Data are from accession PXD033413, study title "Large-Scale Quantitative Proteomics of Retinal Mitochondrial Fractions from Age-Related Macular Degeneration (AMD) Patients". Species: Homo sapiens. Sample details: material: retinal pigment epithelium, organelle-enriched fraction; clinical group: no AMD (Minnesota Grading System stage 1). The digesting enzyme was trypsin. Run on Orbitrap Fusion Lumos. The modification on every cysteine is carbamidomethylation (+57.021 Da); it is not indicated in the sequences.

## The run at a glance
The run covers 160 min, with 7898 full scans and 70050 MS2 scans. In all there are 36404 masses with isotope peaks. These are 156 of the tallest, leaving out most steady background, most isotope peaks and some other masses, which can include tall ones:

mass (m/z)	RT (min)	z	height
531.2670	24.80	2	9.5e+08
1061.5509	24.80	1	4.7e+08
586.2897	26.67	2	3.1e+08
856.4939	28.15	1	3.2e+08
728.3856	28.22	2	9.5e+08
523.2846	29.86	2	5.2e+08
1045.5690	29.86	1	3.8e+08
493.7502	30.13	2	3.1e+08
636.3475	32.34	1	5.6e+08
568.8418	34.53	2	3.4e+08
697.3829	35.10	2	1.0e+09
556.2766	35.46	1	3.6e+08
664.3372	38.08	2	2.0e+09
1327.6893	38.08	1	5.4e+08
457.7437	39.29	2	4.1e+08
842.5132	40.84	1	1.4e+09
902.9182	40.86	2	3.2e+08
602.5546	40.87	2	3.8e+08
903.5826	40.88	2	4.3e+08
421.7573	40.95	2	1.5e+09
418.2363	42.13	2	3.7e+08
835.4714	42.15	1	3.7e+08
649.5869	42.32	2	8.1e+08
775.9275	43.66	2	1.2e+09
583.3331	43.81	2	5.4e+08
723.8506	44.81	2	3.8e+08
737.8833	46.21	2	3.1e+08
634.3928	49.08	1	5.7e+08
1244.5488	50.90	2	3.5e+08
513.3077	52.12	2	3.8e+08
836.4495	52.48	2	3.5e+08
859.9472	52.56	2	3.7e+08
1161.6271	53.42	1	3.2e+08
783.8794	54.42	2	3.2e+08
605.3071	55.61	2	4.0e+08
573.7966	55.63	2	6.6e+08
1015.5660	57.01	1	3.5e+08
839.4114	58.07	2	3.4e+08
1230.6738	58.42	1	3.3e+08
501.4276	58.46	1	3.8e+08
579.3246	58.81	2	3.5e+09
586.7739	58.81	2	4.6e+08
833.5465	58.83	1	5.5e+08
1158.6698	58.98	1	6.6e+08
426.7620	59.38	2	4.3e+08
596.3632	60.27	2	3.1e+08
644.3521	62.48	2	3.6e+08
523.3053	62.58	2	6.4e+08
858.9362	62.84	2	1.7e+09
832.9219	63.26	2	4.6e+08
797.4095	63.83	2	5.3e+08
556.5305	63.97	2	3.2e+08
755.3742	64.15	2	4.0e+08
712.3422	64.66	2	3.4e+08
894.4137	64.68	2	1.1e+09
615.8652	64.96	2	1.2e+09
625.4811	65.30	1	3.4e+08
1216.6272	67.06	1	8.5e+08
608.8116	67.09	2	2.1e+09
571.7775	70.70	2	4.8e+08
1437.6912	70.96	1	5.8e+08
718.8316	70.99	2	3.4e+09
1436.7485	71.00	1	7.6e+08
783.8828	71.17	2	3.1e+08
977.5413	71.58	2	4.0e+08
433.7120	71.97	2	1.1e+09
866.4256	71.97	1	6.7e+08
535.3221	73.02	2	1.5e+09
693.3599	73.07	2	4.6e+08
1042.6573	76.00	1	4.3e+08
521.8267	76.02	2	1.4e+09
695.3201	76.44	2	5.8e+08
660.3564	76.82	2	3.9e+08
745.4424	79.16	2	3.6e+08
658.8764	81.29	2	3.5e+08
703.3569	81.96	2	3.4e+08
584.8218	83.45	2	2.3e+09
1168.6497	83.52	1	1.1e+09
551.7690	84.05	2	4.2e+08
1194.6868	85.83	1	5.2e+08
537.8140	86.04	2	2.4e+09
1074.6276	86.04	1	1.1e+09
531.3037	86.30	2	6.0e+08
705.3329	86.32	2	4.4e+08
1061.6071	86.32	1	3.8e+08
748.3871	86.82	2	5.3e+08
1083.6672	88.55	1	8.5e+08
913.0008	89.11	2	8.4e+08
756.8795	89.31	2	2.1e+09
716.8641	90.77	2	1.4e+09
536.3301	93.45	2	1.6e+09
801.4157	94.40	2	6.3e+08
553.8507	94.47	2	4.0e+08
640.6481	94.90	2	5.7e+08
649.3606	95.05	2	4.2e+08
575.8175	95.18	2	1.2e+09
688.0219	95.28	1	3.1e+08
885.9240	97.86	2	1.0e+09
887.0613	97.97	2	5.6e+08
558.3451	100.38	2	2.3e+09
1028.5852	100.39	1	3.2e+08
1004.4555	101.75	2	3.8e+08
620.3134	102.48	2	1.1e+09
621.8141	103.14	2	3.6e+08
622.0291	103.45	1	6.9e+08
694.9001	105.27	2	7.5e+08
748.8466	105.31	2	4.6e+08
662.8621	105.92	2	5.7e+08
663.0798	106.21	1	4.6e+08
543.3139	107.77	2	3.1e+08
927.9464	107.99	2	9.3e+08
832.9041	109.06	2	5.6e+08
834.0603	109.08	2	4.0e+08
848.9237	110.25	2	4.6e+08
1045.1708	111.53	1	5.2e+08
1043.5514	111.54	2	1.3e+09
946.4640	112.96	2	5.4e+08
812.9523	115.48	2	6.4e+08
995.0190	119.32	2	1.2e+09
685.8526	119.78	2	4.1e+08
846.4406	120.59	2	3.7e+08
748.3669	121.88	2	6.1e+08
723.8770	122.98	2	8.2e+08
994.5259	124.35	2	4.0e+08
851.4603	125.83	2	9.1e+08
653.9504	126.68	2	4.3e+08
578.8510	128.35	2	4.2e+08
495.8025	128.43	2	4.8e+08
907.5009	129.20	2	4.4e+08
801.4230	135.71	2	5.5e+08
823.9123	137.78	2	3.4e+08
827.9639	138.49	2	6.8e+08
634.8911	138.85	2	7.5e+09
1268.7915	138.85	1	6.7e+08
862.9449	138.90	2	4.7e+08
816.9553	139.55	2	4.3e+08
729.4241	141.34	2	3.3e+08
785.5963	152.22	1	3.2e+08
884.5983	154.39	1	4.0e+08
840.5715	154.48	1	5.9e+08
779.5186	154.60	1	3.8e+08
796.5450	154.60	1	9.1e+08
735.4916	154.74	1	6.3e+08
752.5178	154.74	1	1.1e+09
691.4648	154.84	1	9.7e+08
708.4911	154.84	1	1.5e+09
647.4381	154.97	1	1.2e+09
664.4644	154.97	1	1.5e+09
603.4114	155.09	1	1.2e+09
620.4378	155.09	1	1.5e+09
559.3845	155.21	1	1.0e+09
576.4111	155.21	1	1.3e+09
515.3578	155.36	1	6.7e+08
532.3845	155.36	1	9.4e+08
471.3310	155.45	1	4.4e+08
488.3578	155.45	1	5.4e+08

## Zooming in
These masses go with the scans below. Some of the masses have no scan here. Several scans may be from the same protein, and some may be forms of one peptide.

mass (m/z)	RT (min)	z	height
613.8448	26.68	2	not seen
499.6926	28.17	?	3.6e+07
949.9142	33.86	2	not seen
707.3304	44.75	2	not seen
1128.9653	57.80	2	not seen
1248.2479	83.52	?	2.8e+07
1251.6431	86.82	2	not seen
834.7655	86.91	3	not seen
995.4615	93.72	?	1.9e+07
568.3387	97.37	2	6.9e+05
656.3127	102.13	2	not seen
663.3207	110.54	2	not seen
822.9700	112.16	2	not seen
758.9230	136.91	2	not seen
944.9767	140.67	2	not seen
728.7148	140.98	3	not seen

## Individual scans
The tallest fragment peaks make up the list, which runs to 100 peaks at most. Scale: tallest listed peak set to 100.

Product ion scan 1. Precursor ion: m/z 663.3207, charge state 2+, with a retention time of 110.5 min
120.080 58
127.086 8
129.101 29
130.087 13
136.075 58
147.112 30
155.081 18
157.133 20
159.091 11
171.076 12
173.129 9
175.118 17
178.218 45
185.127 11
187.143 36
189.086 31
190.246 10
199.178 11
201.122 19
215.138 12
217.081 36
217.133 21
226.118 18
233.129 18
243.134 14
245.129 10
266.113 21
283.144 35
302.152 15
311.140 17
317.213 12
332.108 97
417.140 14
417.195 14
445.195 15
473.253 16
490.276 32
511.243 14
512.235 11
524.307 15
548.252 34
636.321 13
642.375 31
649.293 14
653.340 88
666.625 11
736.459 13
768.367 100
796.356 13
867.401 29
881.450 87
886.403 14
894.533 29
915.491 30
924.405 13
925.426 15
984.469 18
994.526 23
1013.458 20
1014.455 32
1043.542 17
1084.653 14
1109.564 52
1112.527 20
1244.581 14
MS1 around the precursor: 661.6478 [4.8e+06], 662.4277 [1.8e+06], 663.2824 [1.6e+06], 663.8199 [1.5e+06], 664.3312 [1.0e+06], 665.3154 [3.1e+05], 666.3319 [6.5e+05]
Rank 1: SEDLLDYGPFR(me)
Probability correct: 0.30
Protein: Dolichyl-diphosphooligosaccharide--protein glycosyltransferase subunit 1 (RPN1, P04843), if the peptide is right
Interpreted peaks: 120.080 is imm. F | 127.086 is int(GP-CO) | 136.075 is imm. Y | 155.081 is int(GP) | 189.086 is a(2) | 217.081 is b(2) | 217.133 is int(PF-CO) | 245.129 is int(PF) | 302.152 is int(GPF) | 332.108 is b(3) | 417.195 is a(4) | 445.195 is b(4) | 473.253 is y(4)-NH3 | 490.276 is y(4) | 653.340 is y(5) | 768.367 is y(6) | 881.450 is y(7) | 994.526 is y(8) | 1109.564 is y(9)

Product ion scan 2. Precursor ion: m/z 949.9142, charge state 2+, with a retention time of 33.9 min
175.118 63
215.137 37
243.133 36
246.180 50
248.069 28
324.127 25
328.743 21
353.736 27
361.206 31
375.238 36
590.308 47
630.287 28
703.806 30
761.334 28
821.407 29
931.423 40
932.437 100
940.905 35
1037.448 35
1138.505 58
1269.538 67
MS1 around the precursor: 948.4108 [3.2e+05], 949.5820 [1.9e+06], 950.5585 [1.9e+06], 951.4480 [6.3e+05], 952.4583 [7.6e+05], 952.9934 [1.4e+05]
Rank 1: EIYSHMTCATDTQN(deam)VK
Probability correct: 0.98
Protein: Guanine nucleotide-binding protein G(t) subunit alpha-1 (GNAT1, P11488) (or a close relative)
Interpreted peaks: 215.137 is a(2) | 243.133 is b(2) | 246.180 is y(2) | 361.206 is y(3) | 590.308 is y(5) | 630.287 is b(5) | 703.806 is y(12)(2+) | 761.334 is b(6) | 940.905 is precursor-H2O(2+) | 1037.448 is y(9) | 1138.505 is y(10) | 1269.538 is y(11)

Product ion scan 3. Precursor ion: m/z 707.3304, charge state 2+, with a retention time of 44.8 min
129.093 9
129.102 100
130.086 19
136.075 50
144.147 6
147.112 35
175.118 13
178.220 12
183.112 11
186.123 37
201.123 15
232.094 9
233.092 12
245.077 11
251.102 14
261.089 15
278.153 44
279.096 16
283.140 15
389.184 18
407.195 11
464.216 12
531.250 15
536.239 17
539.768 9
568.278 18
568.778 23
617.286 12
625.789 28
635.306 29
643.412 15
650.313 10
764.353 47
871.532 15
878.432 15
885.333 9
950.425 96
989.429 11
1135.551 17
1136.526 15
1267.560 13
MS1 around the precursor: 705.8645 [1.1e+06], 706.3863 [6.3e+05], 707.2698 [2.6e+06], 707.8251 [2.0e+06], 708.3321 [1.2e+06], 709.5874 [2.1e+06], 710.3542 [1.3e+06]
Rank 1: KEEESKFEEMK
Probability correct: 0.90
Protein: Nucleobindin-2 (NUCB2, P80303)
Interpreted peaks: 129.102 is y(1)-H2O | 130.086 is y(1)-NH3 | 147.112 is y(1) | 278.153 is y(2) | 389.184 is y(3)-H2O | 407.195 is y(3) | 536.239 is y(4) | 878.432 is b(7) | 1136.526 is b(9) | 1267.560 is b(10)

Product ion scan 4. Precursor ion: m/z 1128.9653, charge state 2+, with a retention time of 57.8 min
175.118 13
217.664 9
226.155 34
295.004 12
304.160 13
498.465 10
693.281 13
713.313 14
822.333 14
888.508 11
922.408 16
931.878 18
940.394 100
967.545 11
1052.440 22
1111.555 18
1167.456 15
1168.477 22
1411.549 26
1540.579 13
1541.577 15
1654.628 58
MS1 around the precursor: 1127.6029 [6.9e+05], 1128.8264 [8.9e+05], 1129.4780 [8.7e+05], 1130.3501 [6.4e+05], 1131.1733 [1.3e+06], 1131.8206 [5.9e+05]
Rank 1: VYDPKNEEDDMVEMEEER
Probability correct: 0.99
Protein: Nucleobindin-2 (NUCB2, P80303)
Interpreted peaks: 175.118 is y(1) | 226.155 is int(PK) | 304.160 is y(2) | 693.281 is y(5) | 713.313 is int(PKNEED) | 822.333 is y(6) | 931.878 is y(15)-NH3(2+) | 940.394 is y(15)(2+) | 1052.440 is y(8) | 1167.456 is y(9) | 1411.549 is y(11) | 1540.579 is y(12) | 1541.577 is y(12) M+1 | 1654.628 is y(13)

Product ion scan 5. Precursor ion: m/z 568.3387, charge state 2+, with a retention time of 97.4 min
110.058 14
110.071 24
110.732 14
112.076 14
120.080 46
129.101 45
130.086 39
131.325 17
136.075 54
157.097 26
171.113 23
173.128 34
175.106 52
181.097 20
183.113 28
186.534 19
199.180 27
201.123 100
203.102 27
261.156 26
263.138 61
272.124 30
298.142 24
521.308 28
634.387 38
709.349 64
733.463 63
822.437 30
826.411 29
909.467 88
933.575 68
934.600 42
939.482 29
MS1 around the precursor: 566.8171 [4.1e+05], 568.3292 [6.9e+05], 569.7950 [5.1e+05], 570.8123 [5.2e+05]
Rank 1: TTSIVLFLNK
Probability correct: 0.99
Protein: Guanine nucleotide-binding protein G(t) subunit alpha-1 (GNAT1, P11488) (or a close relative)
Interpreted peaks: 120.080 is imm. F | 129.101 is y(1)-H2O | 130.086 is y(1)-NH3 | 175.106 is a(2) | 203.102 is b(2) | 261.156 is y(2) | 272.124 is b(3)-H2O | 521.308 is y(4) | 634.387 is y(5) | 733.463 is y(6) | 933.575 is y(8)

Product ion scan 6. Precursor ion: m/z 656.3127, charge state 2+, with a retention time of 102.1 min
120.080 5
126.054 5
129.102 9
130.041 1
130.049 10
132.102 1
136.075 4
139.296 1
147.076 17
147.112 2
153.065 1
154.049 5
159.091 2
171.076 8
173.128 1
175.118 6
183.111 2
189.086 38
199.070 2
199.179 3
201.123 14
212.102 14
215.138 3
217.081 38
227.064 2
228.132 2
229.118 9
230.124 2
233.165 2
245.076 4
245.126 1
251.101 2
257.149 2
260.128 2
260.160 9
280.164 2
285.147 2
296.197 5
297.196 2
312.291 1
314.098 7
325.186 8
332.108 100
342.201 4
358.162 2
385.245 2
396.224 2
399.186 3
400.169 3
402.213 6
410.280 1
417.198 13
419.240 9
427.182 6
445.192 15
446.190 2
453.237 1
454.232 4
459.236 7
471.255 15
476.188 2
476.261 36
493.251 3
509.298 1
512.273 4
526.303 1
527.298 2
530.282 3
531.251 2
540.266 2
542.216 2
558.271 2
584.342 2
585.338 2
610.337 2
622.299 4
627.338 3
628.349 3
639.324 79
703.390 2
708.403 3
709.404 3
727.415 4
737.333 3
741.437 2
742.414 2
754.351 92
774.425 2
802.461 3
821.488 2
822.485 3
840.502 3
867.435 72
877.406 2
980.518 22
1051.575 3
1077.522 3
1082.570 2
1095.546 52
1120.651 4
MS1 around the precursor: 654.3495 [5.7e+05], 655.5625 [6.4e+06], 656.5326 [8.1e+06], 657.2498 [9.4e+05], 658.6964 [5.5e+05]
Rank 1: SEDLLDYGPFR
Probability correct: 0.99
Protein: Dolichyl-diphosphooligosaccharide--protein glycosyltransferase subunit 1 (RPN1, P04843)
Interpreted peaks: 120.080 is imm. F | 136.075 is imm. Y | 175.118 is y(1) | 189.086 is a(2) | 199.070 is b(2)-H2O | 201.123 is int(DL-CO) | 217.081 is b(2) | 227.064 is int(ED-H2O) | 229.118 is int(DL) | 245.076 is int(ED) | 245.126 is int(PF) | 314.098 is b(3)-H2O | 332.108 is b(3) | 342.201 is int(DLL) | 358.162 is int(EDL) | 402.213 is y(3)-NH3 | 417.198 is a(4) | 419.240 is y(3) | 427.182 is b(4)-H2O | 445.192 is b(4) | 459.236 is y(4)-NH3 | 476.261 is y(4) | 530.282 is a(5) | 540.266 is b(5)-H2O | 558.271 is b(5) | 622.299 is y(5)-NH3 | 639.324 is y(5) | 754.351 is y(6) | 867.435 is y(7) | 980.518 is y(8) | 1095.546 is y(9)

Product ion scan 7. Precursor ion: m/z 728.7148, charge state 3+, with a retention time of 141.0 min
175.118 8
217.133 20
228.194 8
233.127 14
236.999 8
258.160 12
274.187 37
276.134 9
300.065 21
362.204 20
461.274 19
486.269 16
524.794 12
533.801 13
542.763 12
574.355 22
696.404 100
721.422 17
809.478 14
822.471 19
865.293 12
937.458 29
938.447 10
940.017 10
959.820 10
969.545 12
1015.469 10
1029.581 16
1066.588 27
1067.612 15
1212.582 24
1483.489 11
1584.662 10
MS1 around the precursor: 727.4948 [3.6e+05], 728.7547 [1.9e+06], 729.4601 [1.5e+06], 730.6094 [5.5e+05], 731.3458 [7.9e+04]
Rank 1: VHMEVMPLFAGYLPLPDVR
Probability correct: 0.99
Protein: Trafficking protein particle complex subunit 10 (TRAPPC10, P48553)
Interpreted peaks: 175.118 is y(1) | 274.187 is y(2) | 276.134 is int(FAG) | 486.269 is y(4) | 542.763 is b(9)(2+) | 696.404 is y(6) | 809.478 is y(7) | 937.458 is b(8) | 1029.581 is y(9) | 1212.582 is b(11)

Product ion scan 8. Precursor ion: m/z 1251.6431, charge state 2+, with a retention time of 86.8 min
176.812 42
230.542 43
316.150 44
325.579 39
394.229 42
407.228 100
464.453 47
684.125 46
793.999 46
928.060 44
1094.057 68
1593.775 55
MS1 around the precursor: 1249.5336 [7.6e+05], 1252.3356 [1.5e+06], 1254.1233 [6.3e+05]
Rank 1: TVDLLAGLGAERPETANTAQSPYK
Probability correct: 0.60
Protein: Trafficking protein particle complex subunit 10 (TRAPPC10, P48553), if the peptide is right
Interpreted peaks: 316.150 is b(3) | 407.228 is y(3) | 1094.057 is y(21)(2+)

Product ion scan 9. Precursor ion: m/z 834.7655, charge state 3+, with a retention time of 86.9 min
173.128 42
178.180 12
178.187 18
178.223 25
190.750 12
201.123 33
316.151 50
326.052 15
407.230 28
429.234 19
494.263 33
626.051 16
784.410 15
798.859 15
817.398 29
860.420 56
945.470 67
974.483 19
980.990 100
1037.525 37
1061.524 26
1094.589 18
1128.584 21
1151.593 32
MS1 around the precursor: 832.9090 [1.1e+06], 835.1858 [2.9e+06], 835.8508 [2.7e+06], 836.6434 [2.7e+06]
Rank 1: TVDLLAGLGAERPETANTAQSPYK
Probability correct: 0.90
Protein: Trafficking protein particle complex subunit 10 (TRAPPC10, P48553)
Interpreted peaks: 173.128 is a(2) | 201.123 is b(2) | 316.151 is b(3) | 407.230 is y(3) | 429.234 is b(4) | 494.263 is y(4) | 860.420 is y(16)(2+) | 945.470 is y(18)(2+) | 980.990 is y(19)(2+) | 1037.525 is y(20)(2+) | 1151.593 is y(22)(2+)

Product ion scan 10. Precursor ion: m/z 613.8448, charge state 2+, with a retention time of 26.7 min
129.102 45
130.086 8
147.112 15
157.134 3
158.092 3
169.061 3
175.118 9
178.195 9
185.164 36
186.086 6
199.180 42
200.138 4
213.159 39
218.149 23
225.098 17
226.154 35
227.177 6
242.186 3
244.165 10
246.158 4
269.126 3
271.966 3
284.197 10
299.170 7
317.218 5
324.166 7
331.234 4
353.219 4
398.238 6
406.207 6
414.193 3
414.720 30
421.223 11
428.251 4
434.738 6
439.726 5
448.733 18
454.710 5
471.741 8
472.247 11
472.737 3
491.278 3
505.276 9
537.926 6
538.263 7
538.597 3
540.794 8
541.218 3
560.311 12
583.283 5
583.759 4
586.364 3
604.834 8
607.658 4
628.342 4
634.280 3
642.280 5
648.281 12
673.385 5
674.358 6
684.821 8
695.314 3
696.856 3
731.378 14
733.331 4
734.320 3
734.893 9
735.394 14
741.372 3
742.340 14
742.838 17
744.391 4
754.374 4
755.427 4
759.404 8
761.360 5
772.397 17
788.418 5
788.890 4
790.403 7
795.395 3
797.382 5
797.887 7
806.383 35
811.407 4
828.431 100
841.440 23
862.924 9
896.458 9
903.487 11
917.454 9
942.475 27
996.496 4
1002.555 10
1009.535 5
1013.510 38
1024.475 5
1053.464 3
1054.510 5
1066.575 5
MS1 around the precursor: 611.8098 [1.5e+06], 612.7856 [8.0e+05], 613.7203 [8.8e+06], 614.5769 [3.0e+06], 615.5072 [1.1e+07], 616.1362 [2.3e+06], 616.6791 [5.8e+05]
Rank 1: RTVDLSSHLAK
Probability correct: 0.90
Protein: Dolichyl-diphosphooligosaccharide--protein glycosyltransferase subunit 1 (RPN1, P04843)
Interpreted peaks: 129.102 is y(1)-H2O | 130.086 is y(1)-NH3 | 147.112 is y(1) | 200.138 is y(2)-H2O | 218.149 is y(2) | 331.234 is y(3) | 439.726 is b(8)-H2O(2+) | 448.733 is b(8)(2+) | 472.247 is b(4) | 505.276 is b(9)(2+) | 540.794 is b(10)(2+) | 604.834 is precursor-H2O(2+) | 759.404 is b(7) | 896.458 is b(8) | 1009.535 is b(9)

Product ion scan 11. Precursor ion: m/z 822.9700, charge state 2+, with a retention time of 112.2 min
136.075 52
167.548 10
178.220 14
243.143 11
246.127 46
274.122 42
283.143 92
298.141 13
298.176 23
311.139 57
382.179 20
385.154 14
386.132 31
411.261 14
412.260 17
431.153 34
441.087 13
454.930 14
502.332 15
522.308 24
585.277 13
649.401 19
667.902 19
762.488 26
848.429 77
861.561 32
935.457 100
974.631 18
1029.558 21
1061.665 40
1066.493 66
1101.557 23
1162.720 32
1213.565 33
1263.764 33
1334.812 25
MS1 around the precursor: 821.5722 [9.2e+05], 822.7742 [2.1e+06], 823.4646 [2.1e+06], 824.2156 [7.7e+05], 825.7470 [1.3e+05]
Rank 1: YFATTSIVLFLNKK
Probability correct: 0.99
Protein: Guanine nucleotide-binding protein G(t) subunit alpha-1 (GNAT1, P11488)
Interpreted peaks: 136.075 is imm. Y | 243.143 is int(NK) | 283.143 is a(2) | 311.139 is b(2) | 382.179 is b(3) | 502.332 is y(4) | 649.401 is y(5) | 667.902 is y(12)(2+) | 762.488 is y(6) | 861.561 is y(7) | 974.631 is y(8) | 1061.665 is y(9) | 1162.720 is y(10) | 1263.764 is y(11) | 1334.812 is y(12)

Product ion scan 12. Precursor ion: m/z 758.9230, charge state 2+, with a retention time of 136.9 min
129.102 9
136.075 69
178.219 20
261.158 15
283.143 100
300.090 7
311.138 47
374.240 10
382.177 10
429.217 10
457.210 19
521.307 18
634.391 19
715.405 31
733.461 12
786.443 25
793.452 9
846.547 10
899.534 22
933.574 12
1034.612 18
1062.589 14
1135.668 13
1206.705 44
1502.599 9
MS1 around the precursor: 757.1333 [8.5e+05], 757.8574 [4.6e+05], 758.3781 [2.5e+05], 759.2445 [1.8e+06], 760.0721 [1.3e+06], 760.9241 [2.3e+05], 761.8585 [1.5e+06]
Against scan 11, this peptide measures about 128.09 Da lighter. Shared peaks include that scan's b(2) and b(3). Moved by the same mass: scan 11's y(4) to 374.240 (y(3) here), y(5) to 521.307 (y(4) here), y(6) to 634.391 (y(5) here), y(7) to 733.461 (y(6) here), y(8) to 846.547 (y(7) here).
Rank 1: YFATTSIVLFLNK
Probability correct: 0.99
Protein: Guanine nucleotide-binding protein G(t) subunit alpha-1 (GNAT1, P11488)
Interpreted peaks: 129.102 is y(1)-H2O | 136.075 is imm. Y | 261.158 is y(2) | 283.143 is a(2) | 311.138 is b(2) | 374.240 is y(3) | 382.177 is b(3) | 521.307 is y(4) | 634.391 is y(5) | 733.461 is y(6) | 846.547 is y(7) | 933.574 is y(8) | 1034.612 is y(9) | 1135.668 is y(10) | 1206.705 is y(11)

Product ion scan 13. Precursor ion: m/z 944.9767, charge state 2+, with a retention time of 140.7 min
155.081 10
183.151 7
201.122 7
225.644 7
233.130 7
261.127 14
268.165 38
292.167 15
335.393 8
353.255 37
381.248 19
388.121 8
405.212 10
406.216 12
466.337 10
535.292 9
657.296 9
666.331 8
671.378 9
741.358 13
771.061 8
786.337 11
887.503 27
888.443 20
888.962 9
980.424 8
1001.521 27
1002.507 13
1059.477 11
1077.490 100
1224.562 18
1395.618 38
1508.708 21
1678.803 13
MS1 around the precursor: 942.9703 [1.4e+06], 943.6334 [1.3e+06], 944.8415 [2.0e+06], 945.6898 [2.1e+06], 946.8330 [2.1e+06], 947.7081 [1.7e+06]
Rank 1: LPGLLGNFPGPFEEE(me)MK
Probability correct: 0.25
Competing matches: LPGLLGNFPGPFEE(me)EMK (confidence 0.25); LPGLLGNFPGPFE(me)EEMK (confidence 0.20); LPGLLGNFPGPFEEEMK(me) (confidence 0.10)
Protein: Acid ceramidase (ASAH1, Q13510), if the peptide is right
Interpreted peaks for the first candidate: 155.081 is int(PG) | 183.151 is a(2) | 261.127 is y(2)-NH3 | 268.165 is b(3) | 353.255 is a(4) | 381.248 is b(4) | 888.443 is y(16)(2+) | 980.424 is y(8) | 1059.477 is y(9)-H2O | 1077.490 is y(9) | 1224.562 is y(10) | 1395.618 is y(12) | 1508.708 is y(13) | 1678.803 is y(15)

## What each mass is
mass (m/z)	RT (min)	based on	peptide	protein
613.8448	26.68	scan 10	RTVDLSSHLAK	RPN1
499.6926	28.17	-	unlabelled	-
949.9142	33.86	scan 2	EIYSHMTCATDTQN(deam)VK	GNAT1 (or a close relative)
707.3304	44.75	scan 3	KEEESKFEEMK	NUCB2
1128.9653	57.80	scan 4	VYDPKNEEDDMVEMEEER	NUCB2
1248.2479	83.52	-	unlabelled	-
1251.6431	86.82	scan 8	TVDLLAGLGAERPETANTAQSPYK (uncertain)	TRAPPC10, if the peptide is right
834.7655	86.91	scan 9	TVDLLAGLGAERPETANTAQSPYK	TRAPPC10
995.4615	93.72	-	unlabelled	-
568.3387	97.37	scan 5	TTSIVLFLNK	GNAT1 (or a close relative)
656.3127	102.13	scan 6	SEDLLDYGPFR	RPN1
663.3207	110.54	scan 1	SEDLLDYGPFR(me) (only a guess)	RPN1, if the peptide is right
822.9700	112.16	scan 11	YFATTSIVLFLNKK	GNAT1
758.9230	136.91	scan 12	YFATTSIVLFLNK	GNAT1
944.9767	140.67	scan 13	LPGLLGNFPGPFEEE(me)MK (only a guess)	ASAH1, if the peptide is right
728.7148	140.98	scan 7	VHMEVMPLFAGYLPLPDVR	TRAPPC10

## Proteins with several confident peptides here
- Scans 2, 5, 11 and 12: 4 peptides of Guanine nucleotide-binding protein G(t) subunit alpha-1 (GNAT1, P11488). These scans cover residues 254-267 and 314-329 of its 350 residues. 2 of the peptides could also come from a close relative.
- Scans 3 and 4: 2 peptides of Nucleobindin-2 (NUCB2, P80303). These scans cover residues 201-211 and 277-294 of its 420 residues.
- Scans 6 and 10: 2 peptides of Dolichyl-diphosphooligosaccharide--protein glycosyltransferase subunit 1 (RPN1, P04843). These scans cover residues 38-48 and 194-204 of its 607 residues. Scan 1 may belong here too.
- Scans 7 and 9: 2 peptides of Trafficking protein particle complex subunit 10 (TRAPPC10, P48553). These scans cover residues 419-442 and 1145-1163 of its 1259 residues. Scan 8 may belong here too.